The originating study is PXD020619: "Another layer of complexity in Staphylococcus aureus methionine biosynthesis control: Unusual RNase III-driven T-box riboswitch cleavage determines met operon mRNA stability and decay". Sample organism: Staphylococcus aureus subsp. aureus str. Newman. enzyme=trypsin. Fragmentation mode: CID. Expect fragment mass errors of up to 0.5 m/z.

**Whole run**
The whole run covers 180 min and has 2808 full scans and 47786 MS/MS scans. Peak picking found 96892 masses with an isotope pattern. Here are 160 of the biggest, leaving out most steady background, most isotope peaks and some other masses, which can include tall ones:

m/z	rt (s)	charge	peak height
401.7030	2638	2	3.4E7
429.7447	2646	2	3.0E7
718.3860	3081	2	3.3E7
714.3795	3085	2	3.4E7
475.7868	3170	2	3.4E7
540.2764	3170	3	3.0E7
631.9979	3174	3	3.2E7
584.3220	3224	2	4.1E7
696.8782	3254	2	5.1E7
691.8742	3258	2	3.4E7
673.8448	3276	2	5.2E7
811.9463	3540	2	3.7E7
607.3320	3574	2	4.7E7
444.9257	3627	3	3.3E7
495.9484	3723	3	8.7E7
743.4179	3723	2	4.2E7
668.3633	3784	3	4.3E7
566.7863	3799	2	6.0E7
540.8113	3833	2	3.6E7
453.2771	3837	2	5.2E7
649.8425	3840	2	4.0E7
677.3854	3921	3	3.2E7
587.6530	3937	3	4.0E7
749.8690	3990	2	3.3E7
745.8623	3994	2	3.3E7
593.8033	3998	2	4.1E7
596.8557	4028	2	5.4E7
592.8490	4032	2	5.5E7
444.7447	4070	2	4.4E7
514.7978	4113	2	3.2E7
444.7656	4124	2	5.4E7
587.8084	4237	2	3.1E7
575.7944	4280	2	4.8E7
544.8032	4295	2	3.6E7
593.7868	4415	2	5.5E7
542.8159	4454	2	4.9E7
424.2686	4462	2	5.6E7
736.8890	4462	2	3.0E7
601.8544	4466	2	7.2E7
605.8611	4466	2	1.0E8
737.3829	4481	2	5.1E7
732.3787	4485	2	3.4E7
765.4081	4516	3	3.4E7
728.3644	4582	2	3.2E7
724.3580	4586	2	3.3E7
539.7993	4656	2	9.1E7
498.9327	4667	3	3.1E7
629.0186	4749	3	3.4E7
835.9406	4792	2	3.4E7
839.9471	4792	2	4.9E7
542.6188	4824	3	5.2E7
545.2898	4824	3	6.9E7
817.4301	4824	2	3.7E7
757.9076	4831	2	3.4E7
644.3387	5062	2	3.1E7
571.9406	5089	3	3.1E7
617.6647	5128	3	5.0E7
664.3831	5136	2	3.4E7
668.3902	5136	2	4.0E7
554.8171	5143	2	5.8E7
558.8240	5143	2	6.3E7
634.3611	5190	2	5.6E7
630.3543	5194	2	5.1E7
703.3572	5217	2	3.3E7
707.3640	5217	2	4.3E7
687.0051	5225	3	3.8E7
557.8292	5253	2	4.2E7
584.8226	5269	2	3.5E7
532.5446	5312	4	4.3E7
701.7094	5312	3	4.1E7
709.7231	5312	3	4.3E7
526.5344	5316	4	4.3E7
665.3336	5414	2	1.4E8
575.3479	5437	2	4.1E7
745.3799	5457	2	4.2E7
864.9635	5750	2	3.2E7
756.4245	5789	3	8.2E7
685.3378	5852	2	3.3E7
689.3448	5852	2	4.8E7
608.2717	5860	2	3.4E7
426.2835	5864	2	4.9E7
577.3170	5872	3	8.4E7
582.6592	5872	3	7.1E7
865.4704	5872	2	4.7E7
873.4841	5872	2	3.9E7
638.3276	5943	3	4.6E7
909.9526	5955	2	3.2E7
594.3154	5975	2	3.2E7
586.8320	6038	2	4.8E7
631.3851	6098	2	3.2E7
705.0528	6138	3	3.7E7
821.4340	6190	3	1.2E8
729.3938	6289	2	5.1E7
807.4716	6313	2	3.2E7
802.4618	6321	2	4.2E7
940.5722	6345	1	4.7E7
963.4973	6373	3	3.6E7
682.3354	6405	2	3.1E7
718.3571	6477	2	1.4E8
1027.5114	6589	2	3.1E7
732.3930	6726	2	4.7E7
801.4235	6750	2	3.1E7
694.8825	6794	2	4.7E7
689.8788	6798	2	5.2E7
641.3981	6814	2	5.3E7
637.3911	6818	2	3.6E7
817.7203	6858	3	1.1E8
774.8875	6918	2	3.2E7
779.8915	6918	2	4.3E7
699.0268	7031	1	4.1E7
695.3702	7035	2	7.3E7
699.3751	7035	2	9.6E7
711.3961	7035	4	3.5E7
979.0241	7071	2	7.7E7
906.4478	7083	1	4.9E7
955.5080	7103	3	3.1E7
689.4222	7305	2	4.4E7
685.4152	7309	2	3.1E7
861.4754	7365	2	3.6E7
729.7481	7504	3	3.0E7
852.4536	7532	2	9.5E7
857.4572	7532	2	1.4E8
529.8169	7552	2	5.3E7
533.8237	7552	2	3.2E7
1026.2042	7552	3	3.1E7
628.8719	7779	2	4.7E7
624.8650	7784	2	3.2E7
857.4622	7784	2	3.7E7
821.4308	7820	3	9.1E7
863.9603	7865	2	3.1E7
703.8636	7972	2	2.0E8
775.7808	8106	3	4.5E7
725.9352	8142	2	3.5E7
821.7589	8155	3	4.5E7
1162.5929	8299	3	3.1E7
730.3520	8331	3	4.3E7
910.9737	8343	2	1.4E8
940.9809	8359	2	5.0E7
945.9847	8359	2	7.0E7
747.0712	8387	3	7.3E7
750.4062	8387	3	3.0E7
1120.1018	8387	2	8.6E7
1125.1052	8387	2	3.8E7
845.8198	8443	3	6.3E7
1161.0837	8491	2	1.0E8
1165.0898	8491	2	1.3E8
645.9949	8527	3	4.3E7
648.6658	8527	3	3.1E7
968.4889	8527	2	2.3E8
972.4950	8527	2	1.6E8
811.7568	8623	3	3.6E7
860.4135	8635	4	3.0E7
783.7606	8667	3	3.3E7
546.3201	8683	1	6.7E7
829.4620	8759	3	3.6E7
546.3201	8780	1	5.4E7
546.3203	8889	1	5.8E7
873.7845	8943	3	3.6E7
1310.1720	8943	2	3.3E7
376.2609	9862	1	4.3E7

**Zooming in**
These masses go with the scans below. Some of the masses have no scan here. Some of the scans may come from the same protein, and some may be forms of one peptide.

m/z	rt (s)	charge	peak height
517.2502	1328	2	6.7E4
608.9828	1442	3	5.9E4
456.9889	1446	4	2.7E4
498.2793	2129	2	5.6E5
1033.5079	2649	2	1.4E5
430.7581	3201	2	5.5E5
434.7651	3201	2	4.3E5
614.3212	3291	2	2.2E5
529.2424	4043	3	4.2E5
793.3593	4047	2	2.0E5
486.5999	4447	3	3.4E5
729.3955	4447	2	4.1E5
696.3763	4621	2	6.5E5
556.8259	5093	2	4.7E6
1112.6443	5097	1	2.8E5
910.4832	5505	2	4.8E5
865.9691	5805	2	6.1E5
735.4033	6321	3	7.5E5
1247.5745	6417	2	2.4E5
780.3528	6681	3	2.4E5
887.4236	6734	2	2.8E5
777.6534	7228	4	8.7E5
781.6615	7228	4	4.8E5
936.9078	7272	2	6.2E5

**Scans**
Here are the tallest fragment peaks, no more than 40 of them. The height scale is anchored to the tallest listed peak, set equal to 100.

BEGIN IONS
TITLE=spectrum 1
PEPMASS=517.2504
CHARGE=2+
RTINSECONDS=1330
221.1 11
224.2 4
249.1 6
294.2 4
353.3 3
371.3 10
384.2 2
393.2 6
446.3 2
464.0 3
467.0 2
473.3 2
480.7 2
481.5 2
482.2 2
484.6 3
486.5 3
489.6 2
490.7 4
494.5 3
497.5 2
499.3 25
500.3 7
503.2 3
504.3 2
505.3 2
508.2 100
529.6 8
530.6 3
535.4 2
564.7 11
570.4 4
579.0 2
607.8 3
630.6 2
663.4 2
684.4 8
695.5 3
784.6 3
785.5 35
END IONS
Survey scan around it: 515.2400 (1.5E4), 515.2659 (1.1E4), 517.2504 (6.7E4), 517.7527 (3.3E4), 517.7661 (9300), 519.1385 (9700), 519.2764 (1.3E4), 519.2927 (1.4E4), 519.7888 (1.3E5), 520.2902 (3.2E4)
Peak assignments:
y3 +GER[Label:13C(6)15N(4)]	371.3
y4 +Q	499.3
y5 +A	570.4
y6 +N	684.4
y7 +T	785.5
b2 +TF	249.1
b5 +TNA	535.4
b6 +Q	663.4
y3-H2O	353.3
y4-NH3	482.2
b4-H2O	446.3
a2	221.1
precursor-H2O(2+)	508.2
y4+i	500.3
Peptide call: TFTNAQGER[Label:13C(6)15N(4)]
Posterior probability: 99%

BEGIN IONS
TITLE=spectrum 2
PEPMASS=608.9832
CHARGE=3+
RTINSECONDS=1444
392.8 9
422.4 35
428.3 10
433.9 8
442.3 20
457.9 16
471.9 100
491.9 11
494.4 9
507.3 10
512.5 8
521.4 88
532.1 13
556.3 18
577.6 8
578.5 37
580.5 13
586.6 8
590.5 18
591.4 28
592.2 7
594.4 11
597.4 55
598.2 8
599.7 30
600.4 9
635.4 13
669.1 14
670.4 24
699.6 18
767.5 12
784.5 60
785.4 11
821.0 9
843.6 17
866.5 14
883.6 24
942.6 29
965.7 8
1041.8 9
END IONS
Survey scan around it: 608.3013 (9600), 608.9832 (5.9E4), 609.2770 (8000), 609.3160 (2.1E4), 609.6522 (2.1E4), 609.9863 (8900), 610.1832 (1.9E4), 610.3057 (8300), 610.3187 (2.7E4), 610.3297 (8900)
Peak assignments:
y3 +NER[Label:13C(6)15N(4)]	428.3
y4 +Q	556.3
y5 +N	670.4
y6 +N	784.5
y6(2+)	392.8
y7 +V	883.6
y7(2+)	442.3
y8(2+) +V	491.9
y12(2+)	669.1
b8	843.6
b8(2+)	422.4
b9 +V	942.6
b9(2+)	471.9
b10 +V	1041.8
b10(2+)	521.4
b11(2+) +N	578.5
b12(2+) +N	635.4
b13(2+) +Q	699.6
b15(2+) +NE	821.0
y6-NH3	767.5
y7-NH3	866.5
b10-H2O(2+)	512.5
y6+i	785.4
Peptide call: ITHHPSGIVVNNQNER[Label:13C(6)15N(4)]
Posterior probability: 99%

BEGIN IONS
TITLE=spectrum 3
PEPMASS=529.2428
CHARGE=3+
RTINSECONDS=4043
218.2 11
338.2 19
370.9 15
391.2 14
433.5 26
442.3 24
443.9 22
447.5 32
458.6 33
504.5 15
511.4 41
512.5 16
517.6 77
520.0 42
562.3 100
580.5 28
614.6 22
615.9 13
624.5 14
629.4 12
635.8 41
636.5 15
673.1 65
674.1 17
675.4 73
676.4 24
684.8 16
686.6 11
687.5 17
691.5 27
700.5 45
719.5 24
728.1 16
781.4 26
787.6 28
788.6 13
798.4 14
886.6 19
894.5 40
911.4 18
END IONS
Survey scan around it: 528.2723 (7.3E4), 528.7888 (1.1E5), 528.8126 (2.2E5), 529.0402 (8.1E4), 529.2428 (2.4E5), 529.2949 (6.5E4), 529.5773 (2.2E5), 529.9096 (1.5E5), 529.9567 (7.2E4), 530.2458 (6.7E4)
Peak assignments:
y2 +AK	218.2
y5 +DND	562.3
y6 +L	675.4
y6(2+)	338.2
y11(2+)	635.8
y12(2+) +E	700.5
b6	798.4
b7 +I	911.4
b11(2+)	684.8
y12-H2O(2+)	691.5
y4 or b7-H2O(2+)	447.5
y6+i	676.4
Peptide call: WETHEDILDNDAK
Posterior probability: 99%

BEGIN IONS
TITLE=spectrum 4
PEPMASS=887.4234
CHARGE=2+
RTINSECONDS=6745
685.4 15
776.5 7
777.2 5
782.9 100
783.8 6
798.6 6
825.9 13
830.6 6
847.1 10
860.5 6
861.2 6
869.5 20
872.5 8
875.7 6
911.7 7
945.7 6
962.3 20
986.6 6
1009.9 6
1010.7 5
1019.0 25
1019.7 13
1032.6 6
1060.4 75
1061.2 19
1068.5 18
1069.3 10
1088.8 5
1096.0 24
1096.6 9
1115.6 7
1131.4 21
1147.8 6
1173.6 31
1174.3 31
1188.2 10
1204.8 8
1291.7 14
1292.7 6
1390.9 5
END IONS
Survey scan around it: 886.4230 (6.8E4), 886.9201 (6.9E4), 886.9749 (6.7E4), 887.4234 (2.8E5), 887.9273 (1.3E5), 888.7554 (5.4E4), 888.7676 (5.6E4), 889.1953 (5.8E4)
Peak assignments:
y9	872.5
y10 +N	986.6
y11 +E	1115.6
Peptide call: DIMSVIENGGTTAQSDK[Label:13C(6)15N(2)]
Posterior probability: 30%
Alternatives: DLMSVIENGGTTAQSDK[Label:13C(6)15N(2)] 30%; another sequence or form 40%
The sequence fits with Ile and with Leu.

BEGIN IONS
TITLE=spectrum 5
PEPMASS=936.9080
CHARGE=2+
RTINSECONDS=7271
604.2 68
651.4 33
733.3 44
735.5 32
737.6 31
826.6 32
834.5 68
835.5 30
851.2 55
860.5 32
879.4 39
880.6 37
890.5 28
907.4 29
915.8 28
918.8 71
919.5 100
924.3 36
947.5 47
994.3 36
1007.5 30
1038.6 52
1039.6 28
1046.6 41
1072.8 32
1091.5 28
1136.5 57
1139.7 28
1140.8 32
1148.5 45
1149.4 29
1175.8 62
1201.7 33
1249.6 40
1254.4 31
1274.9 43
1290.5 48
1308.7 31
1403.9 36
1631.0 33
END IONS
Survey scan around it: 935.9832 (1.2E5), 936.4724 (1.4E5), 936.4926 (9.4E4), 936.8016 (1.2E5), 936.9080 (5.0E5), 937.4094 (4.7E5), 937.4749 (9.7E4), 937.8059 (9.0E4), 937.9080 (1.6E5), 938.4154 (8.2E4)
Peak assignments:
y8	879.4
y9 +Q	1007.5
y10 +E	1136.5
y11 +L	1249.6
b11	1308.7
b9-NH3	1091.5
Peptide call: FNTNFLEQNSIMNDEG
Posterior probability: 90%

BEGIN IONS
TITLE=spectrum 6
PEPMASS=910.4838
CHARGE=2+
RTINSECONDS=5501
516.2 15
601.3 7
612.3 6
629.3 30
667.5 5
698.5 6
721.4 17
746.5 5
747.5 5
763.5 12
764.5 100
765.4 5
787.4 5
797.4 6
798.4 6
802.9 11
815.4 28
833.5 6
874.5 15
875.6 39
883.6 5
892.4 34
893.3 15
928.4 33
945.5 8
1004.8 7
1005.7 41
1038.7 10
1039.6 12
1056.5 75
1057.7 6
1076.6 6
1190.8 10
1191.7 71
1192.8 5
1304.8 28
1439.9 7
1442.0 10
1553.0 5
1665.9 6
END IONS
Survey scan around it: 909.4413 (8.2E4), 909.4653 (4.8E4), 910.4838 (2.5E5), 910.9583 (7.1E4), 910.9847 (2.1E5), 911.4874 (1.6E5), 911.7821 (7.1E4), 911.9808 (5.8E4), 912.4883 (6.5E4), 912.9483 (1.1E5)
Peak assignments:
y5	601.3
y7 +DV	815.4
y8 +L	928.4
b6	763.5
b7 +E	892.4
b8 +L	1005.7
y7-H2O	797.4
y9-H2O	1039.6
b6-NH3	746.5
b7-H2O	874.5
b7+i	893.3
Peptide call: K[Label:13C(6)15N(2)]HDTK[Label:13C(6)15N(2)]HELDVAPMFK[Label:13C(6)15N(2)]
Posterior probability: 65%
Alternatives: another sequence or form 35%

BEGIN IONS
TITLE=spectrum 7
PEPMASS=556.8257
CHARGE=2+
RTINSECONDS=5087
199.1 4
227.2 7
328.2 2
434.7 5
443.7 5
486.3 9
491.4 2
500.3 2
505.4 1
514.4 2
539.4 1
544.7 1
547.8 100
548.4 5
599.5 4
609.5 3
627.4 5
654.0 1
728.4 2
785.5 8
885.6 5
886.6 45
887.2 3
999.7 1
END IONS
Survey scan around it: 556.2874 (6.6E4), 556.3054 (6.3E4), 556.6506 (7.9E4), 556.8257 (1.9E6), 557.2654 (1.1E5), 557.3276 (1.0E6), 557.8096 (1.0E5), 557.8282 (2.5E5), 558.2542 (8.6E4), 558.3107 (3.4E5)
Peak assignments:
y4	486.3
y7 +GEI	785.5
y8 +T	886.6
y8(2+)	443.7
b2 +IL	227.2
b5 +TGE	514.4
b6 +I	627.4
y8-H2O(2+)	434.7
b6-H2O	609.5
a2	199.1
precursor-H2O(2+)	547.8
Peptide call: ILTGEIPSFK[Label:13C(6)15N(2)]
Posterior probability: 99%

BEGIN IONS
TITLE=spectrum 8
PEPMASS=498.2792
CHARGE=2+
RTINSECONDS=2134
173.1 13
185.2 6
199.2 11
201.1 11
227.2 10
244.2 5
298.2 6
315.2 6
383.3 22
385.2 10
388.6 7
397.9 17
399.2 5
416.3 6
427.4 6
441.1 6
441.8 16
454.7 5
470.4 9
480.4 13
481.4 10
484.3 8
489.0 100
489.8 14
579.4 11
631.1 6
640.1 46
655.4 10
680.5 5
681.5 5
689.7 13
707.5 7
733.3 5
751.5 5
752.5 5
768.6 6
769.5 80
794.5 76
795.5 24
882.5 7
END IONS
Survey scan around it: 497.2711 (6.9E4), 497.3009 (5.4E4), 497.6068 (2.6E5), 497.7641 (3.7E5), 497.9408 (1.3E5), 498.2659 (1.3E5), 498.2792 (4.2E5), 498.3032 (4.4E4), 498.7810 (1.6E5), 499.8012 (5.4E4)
Peak assignments:
y1 +R[Label:13C(6)15N(4)]	185.2
y2 +I	298.2
y3 +E	427.4
y5 +NN	655.4
y6 +N	769.5
y6(2+)	385.2
y7 +L	882.5
y7(2+)	441.8
b2 +IL	227.2
y6-H2O	751.5
b6-H2O	680.5
b7-NH3	794.5
a2	199.2
precursor-H2O(2+)	489.0
b7-NH3+i	795.5
Peptide call: ILNNNEIR[Label:13C(6)15N(4)]
Posterior probability: 99%

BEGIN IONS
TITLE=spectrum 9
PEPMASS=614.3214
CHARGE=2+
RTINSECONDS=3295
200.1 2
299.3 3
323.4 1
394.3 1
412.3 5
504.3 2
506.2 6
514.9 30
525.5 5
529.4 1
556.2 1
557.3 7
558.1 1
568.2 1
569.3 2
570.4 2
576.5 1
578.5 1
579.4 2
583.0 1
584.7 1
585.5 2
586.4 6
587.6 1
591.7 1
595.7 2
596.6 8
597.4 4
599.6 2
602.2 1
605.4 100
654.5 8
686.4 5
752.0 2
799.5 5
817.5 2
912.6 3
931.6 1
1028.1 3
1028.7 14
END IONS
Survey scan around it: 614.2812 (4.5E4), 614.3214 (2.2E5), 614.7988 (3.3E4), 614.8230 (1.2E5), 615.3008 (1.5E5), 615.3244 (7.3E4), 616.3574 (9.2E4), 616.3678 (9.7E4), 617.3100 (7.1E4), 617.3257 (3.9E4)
Peak assignments:
y2 +NR[Label:13C(6)15N(4)]	299.3
y3 +I	412.3
y4 +I	525.5
y5 +E	654.5
y6 +Y	817.5
y8 +PN	1028.7
y8(2+)	514.9
b5-NH3	557.3
b6-NH3	686.4
b8-NH3	912.6
precursor-H2O(2+)	605.4
b5-NH3+i	558.1
Peptide call: QAPNYEIINR[Label:13C(6)15N(4)]
Posterior probability: 99%

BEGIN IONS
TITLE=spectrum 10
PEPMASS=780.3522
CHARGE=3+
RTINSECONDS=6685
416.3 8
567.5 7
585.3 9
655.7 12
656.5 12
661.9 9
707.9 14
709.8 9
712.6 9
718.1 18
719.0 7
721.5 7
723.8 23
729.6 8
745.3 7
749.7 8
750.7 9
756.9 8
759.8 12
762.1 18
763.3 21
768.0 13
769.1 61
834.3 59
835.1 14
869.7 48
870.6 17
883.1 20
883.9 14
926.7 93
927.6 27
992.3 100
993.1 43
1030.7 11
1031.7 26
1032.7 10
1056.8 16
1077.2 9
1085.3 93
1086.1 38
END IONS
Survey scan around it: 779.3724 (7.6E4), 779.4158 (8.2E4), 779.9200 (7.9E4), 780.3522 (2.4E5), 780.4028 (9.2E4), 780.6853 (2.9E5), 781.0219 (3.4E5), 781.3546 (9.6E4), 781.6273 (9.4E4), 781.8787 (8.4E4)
Peak assignments:
y11(2+)	712.6
y13(2+) +DQ	834.3
y14(2+) +A	869.7
y15(2+) +N	926.7
y16(2+) +M	992.3
y16(3+)	661.9
y17(2+) +E	1056.8
y18(2+) +G	1085.3
Peptide call: GLGEMNADQLWETTMNPEHR[Label:13C(6)15N(4)]
Posterior probability: 90%

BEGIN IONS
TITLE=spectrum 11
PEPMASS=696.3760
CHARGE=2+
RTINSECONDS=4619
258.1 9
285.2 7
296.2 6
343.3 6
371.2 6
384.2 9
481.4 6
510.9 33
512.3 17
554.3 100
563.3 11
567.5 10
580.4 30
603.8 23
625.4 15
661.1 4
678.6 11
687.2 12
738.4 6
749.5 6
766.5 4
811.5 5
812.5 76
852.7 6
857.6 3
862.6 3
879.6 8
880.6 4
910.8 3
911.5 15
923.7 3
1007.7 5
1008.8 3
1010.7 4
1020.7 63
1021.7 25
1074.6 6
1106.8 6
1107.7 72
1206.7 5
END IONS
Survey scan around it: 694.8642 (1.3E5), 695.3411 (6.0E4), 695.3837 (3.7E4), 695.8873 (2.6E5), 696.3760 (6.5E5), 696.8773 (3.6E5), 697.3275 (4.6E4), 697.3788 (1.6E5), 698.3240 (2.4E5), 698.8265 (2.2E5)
Peak assignments:
y8	812.5
y9 +V	911.5
y10 +V	1010.7
y11 +P	1107.7
y12 +V	1206.7
y12(2+)	603.8
y13(2+) +N	661.1
b3 +ANV	285.2
b5 +PV	481.4
b6 +V	580.4
b12	1106.8
b6-NH3	563.3
y11(2+) or y5-NH3	554.3
precursor-H2O(2+)	687.2
Peptide call: ANVPVVPGSDGLMK[Label:13C(6)15N(2)]
Posterior probability: 99%

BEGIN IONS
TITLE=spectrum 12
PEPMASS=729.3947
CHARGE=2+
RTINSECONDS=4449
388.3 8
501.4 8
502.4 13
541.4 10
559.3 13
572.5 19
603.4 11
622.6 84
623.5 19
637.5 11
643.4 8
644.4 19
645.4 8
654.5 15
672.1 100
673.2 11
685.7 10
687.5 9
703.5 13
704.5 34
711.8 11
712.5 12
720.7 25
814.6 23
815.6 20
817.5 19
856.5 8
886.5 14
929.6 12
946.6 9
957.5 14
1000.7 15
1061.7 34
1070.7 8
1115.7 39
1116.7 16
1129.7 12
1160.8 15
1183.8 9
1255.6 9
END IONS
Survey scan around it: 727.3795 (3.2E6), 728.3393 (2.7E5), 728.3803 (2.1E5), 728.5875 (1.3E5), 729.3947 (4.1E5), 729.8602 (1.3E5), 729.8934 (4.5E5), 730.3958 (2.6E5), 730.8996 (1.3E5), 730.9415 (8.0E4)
Peak assignments:
y3 +IQK	388.3
y5 +AL	572.5
y6 +I	685.7
y7 +E	814.6
y8 +D	929.6
y9 +A	1000.7
y10 +D	1115.7
y11(2+) +K	622.6
y12(2+) +V	672.1
b6	644.4
b8 +EI	886.5
b9 +A	957.5
b10 +L	1070.7
b11 +I	1183.8
y4 or a5	501.4
precursor-H2O(2+)	720.7
b6+i	645.4
y10+i	1116.7
Peptide call: DVKDADEIALIQK
Posterior probability: 99%

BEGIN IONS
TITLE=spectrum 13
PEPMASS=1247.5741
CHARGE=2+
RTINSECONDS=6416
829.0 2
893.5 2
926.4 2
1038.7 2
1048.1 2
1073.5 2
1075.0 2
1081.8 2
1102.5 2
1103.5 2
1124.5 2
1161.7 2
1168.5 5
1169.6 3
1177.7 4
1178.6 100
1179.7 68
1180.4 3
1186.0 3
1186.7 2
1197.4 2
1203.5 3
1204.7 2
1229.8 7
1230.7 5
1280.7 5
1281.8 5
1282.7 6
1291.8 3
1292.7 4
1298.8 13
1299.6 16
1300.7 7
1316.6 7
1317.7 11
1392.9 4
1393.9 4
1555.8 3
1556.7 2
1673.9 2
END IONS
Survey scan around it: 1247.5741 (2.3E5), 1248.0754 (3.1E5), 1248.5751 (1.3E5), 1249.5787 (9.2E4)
Peak assignments:
y10	1178.6
y11 +I	1291.8
y12 +T	1392.9
y13 +Y	1555.8
b9	1102.5
b10 +T	1203.5
b11 +I	1316.6
b14 +PPY	1673.9
b11-H2O	1298.8
b11-NH3	1299.6
y10+i	1179.7
b10+i	1204.7
b11-NH3+i	1300.7
y12+i	1393.9
y13+i	1556.7
Peptide call: IESAC[Carbamidomethyl]YTNYTIPPYYDSMVAK[Label:13C(6)15N(2)]
Posterior probability: 90%

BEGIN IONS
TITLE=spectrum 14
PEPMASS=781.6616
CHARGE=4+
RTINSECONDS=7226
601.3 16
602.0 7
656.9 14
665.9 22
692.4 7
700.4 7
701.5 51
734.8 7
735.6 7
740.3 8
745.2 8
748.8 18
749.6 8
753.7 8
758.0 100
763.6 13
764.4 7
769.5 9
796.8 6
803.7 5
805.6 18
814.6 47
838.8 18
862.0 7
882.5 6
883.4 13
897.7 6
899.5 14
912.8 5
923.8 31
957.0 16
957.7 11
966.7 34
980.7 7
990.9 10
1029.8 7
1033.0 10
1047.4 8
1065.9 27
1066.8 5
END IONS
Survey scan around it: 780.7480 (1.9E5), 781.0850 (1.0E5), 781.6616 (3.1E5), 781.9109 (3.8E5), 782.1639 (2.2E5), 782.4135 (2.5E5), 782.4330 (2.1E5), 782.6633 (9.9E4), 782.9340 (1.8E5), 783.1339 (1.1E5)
Peak assignments:
y11(2+)	601.3
y13(2+) +AE	701.5
y14(2+) +I	758.0
y15(2+) +I	814.6
y17(2+) +GL	899.5
y18(2+) +D	957.0
y27(3+)	966.7
b7	769.5
b8 +L	882.5
b17(2+)	897.7
b14(2+) or y14-H2O(2+)	748.8
b15(2+) or y15-H2O(2+)	805.6
Peptide call: LLADK[Label:13C(6)15N(2)]GYLDDVDGLIIAEPTGSGIYYAHK[Label:13C(6)15N(2)]
Posterior probability: 90%

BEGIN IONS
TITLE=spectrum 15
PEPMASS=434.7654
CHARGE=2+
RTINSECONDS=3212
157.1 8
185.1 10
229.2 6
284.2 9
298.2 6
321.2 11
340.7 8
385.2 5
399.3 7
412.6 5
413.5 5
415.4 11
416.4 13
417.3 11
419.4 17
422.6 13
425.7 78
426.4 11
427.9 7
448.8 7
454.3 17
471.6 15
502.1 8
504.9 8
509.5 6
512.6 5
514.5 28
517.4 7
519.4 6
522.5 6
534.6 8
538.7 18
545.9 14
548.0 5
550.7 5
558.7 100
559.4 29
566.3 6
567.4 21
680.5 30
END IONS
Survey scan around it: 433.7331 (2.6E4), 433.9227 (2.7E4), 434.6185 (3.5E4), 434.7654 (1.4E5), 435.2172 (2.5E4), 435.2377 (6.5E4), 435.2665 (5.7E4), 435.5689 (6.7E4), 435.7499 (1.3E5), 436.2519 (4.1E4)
Peak assignments:
y4	454.3
y5 +I	567.4
y6 +I	680.5
y6(2+)	340.7
b4	415.4
b3-H2O or y5(2+)	284.2
precursor-H2O(2+)	425.7
Peptide call: STIIGEIK[Label:13C(6)15N(2)]
Posterior probability: 40%
Alternatives: another sequence or form 60%

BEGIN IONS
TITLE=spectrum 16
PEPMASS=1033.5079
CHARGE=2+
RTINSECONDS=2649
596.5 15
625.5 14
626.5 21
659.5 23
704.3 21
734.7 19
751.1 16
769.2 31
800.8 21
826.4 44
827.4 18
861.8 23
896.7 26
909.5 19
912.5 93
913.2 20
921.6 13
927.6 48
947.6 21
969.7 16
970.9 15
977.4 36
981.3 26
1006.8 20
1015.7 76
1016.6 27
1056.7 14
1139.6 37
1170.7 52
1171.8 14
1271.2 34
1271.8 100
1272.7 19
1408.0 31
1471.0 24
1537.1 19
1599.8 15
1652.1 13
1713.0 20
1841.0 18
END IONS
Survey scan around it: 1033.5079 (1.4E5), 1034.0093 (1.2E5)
Peak assignments:
y5	596.5
y8 +TTE	927.6
y9 +E	1056.7
y10 +N	1170.7
y11 +T	1271.8
y12 +K[Label:13C(6)15N(2)]	1408.0
y13 +E	1537.1
y13(2+)	769.2
y14 +D	1652.1
y16(2+) +TA	912.5
y17(2+) +E	977.4
b6	659.5
b8 +K[Label:13C(6)15N(2)]T	896.7
b10 +NE	1139.6
b13 +TTE	1471.0
b14 +E	1599.8
b14(2+)	800.8
b15 +I	1713.0
b16 +Q	1841.0
y8-H2O	909.5
y7 or y14(2+)	826.4
y10+i	1171.8
y11+i	1272.7
Peptide call: IETADEK[Label:13C(6)15N(2)]TNETTEEIQAK[Label:13C(6)15N(2)]
Posterior probability: 99%

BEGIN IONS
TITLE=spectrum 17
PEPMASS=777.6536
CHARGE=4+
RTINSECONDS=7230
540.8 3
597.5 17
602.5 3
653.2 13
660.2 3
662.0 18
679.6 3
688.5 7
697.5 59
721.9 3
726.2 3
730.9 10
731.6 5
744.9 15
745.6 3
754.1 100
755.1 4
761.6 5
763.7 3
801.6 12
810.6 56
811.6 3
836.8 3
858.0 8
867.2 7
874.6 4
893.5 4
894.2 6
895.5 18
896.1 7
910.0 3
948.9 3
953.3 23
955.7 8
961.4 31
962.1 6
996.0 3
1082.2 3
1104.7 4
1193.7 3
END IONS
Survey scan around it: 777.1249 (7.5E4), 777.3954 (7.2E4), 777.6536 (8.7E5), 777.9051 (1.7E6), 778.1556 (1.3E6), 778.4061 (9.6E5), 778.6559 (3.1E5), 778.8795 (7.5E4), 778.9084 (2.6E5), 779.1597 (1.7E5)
Peak assignments:
y11	1193.7
y12(2+) +E	662.0
y13(2+) +A	697.5
y14(2+) +I	754.1
y15(2+) +I	810.6
y16(2+) +L	867.2
y17(2+) +G	895.5
y18(2+) +D	953.3
y27(3+)	961.4
b7	761.6
b8 +L	874.6
b10 +DD	1104.7
b11(2+) +V	602.5
y11(2+) or y17(3+)	597.5
b14(2+) or y14-H2O(2+)	744.9
b15(2+) or y15-H2O(2+)	801.6
Peptide call: LLADKGYLDDVDGLIIAEPTGSGIYYAHK
Posterior probability: 90%

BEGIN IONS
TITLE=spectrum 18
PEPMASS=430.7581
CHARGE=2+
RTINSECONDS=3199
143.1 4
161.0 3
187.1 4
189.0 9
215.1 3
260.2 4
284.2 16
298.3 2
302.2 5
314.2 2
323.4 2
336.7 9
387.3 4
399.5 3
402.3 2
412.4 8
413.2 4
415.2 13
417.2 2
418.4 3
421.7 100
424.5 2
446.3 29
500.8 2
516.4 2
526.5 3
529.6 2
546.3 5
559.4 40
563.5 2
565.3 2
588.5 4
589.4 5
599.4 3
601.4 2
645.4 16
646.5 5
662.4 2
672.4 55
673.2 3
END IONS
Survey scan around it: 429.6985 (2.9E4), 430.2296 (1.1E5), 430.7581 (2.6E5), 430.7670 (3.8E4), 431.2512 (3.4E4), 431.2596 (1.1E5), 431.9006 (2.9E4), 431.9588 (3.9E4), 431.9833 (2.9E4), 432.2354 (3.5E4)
Peak assignments:
y2 +IK	260.2
y4 +GE	446.3
y5 +I	559.4
y6 +I	672.4
y6(2+)	336.7
b2 +ST	189.0
b3 +I	302.2
b4 +I	415.2
b6 +GE	601.4
b3-H2O	284.2
a2	161.0
precursor-H2O(2+)	421.7
Peptide call: STIIGEIK
Posterior probability: 99%

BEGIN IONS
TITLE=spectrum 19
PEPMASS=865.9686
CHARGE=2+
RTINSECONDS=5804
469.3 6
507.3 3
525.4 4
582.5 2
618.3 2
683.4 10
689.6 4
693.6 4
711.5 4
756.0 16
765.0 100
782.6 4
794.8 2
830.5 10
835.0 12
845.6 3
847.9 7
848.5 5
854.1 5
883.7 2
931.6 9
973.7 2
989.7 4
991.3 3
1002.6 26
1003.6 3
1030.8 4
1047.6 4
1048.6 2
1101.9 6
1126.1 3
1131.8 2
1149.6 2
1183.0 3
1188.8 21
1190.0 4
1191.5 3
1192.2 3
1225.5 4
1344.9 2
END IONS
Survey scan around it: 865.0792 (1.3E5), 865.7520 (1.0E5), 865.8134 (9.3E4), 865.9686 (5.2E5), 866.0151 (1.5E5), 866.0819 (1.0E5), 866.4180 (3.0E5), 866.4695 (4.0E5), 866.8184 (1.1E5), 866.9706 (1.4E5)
Peak assignments:
y4	469.3
y5 +L	582.5
y6 +T	683.4
y7 +F	830.5
y8 +T	931.6
y9 +A	1002.6
y11 +SV	1188.8
y13 +GV	1344.9
y15(2+) +PS	765.0
b11	1048.6
b12 +T	1149.6
y15-H2O(2+)	756.0
b6-H2O	525.4
b8-H2O	711.5
b9-H2O	782.6
y9+i	1003.6
Peptide call: TTPSGVSVATFTLAVNR[Label:13C(6)15N(4)]
Posterior probability: 99%

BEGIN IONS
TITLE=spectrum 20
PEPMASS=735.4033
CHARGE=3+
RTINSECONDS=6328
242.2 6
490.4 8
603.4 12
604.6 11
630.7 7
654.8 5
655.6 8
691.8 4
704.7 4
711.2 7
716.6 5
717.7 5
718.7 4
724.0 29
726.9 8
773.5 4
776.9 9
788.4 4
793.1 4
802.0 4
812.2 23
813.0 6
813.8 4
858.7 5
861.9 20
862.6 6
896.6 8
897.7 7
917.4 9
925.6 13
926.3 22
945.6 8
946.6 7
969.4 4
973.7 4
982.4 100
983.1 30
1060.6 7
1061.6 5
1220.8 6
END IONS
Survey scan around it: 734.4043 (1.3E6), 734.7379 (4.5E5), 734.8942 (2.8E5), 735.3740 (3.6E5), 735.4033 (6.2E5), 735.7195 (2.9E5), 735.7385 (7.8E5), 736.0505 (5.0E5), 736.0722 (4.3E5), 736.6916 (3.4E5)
Peak assignments:
y12(2+)	711.2
y13(2+) +M	776.9
y14(2+) +A	812.2
y15(2+) +V	861.9
y16(2+) +Q	925.6
y17(2+) +L	982.4
b2 +LQ	242.2
Peptide call: LQLQVAMGDVLPYK[Label:13C(6)15N(2)]QEDIK[Label:13C(6)15N(2)]
Posterior probability: 80%
Alternatives: another sequence or form 20%

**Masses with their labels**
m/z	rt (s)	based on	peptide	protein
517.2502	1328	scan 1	TFTNAQGER[Label:13C(6)15N(4)]	Single-stranded DNA-binding protein (A0A0H3K684) (or a close relative)
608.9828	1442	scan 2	ITHHPSGIVVNNQNER[Label:13C(6)15N(4)]	prfB
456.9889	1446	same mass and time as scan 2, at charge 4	ITHHPSGIVVNNQNER[Label:13C(6)15N(4)]	prfB
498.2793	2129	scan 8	ILNNNEIR[Label:13C(6)15N(4)]	gyrB
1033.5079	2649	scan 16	IETADEK[Label:13C(6)15N(2)]TNETTEEIQAK[Label:13C(6)15N(2)]	Dihydrolipoamide acetyltransferase component of pyruvate dehydrogenase complex (A0A0H3K8P0)
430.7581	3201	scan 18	STIIGEIK	Proline dipeptidase (A0A0H3KCW8)
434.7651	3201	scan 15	STIIGEIK[Label:13C(6)15N(2)] (only a guess)	Proline dipeptidase (A0A0H3KCW8), if the peptide is right
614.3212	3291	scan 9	QAPNYEIINR[Label:13C(6)15N(4)]	Proline dipeptidase (A0A0H3KCW8)
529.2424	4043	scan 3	WETHEDILDNDAK	Hit-family protein involved in cell-cycle regulation (A0A0H3K8Y9)
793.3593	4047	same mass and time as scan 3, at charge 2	WETHEDILDNDAK	Hit-family protein involved in cell-cycle regulation (A0A0H3K8Y9)
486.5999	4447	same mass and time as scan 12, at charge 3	DVKDADEIALIQK	Proline dipeptidase (A0A0H3KCW8)
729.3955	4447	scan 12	DVKDADEIALIQK	Proline dipeptidase (A0A0H3KCW8)
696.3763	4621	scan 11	ANVPVVPGSDGLMK[Label:13C(6)15N(2)]	Biotin carboxylase (A0AA40JNC2)
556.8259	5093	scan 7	ILTGEIPSFK[Label:13C(6)15N(2)]	Hit-family protein involved in cell-cycle regulation (A0A0H3K8Y9)
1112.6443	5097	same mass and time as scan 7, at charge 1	ILTGEIPSFK[Label:13C(6)15N(2)]	Hit-family protein involved in cell-cycle regulation (A0A0H3K8Y9)
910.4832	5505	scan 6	K[Label:13C(6)15N(2)]HDTK[Label:13C(6)15N(2)]HELDVAPMFK[Label:13C(6)15N(2)] (uncertain)	dapE, if the peptide is right
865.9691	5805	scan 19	TTPSGVSVATFTLAVNR[Label:13C(6)15N(4)]	Single-stranded DNA-binding protein (A0A0H3K684)
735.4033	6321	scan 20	LQLQVAMGDVLPYK[Label:13C(6)15N(2)]QEDIK[Label:13C(6)15N(2)] (uncertain)	Biotin carboxylase (A0AA40JNC2), if the peptide is right
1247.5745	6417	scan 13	IESAC[Carbamidomethyl]YTNYTIPPYYDSMVAK[Label:13C(6)15N(2)]	Biotin carboxylase (A0AA40JNC2)
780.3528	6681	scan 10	GLGEMNADQLWETTMNPEHR[Label:13C(6)15N(4)]	gyrB
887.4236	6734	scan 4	DIMSVIENGGTTAQSDK[Label:13C(6)15N(2)] (only a guess)	Dihydrolipoamide acetyltransferase component of pyruvate dehydrogenase complex (A0A0H3K8P0), if the peptide is right
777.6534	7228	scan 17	LLADKGYLDDVDGLIIAEPTGSGIYYAHK	dapE
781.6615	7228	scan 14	LLADK[Label:13C(6)15N(2)]GYLDDVDGLIIAEPTGSGIYYAHK[Label:13C(6)15N(2)]	dapE
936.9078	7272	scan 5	FNTNFLEQNSIMNDEG	Biotin carboxylase (A0AA40JNC2)

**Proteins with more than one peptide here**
- Scans 1 and 19: 2 peptides of Single-stranded DNA-binding protein (NWMN_0358, A0A0H3K684). These scans cover residues 19-44 of its 167 residues. 1 of the peptides could also come from a close relative.
- Scans 3 and 7: 2 peptides of Hit-family protein involved in cell-cycle regulation (NWMN_1729, A0A0H3K8Y9). These scans cover residues 9-18 and 117-129 of its 140 residues.
- Scans 5, 11 and 13: 3 peptides of Biotin carboxylase (QU38_09300, A0AA40JNC2). These scans cover residues 125-138, 368-388 and 436-451 of its 451 residues. Scan 20 may belong here too.
- Scans 8 and 10: 2 peptides of DNA gyrase subunit B (gyrB, P0A0K8). These scans cover residues 472-479 and 582-601 of its 644 residues.
- Scans 9, 12 and 18: 3 peptides of Proline dipeptidase (NWMN_1434, A0A0H3KCW8). These scans cover residues 62-71, 73-80 and 125-137 of its 353 residues. Scan 15 may belong here too.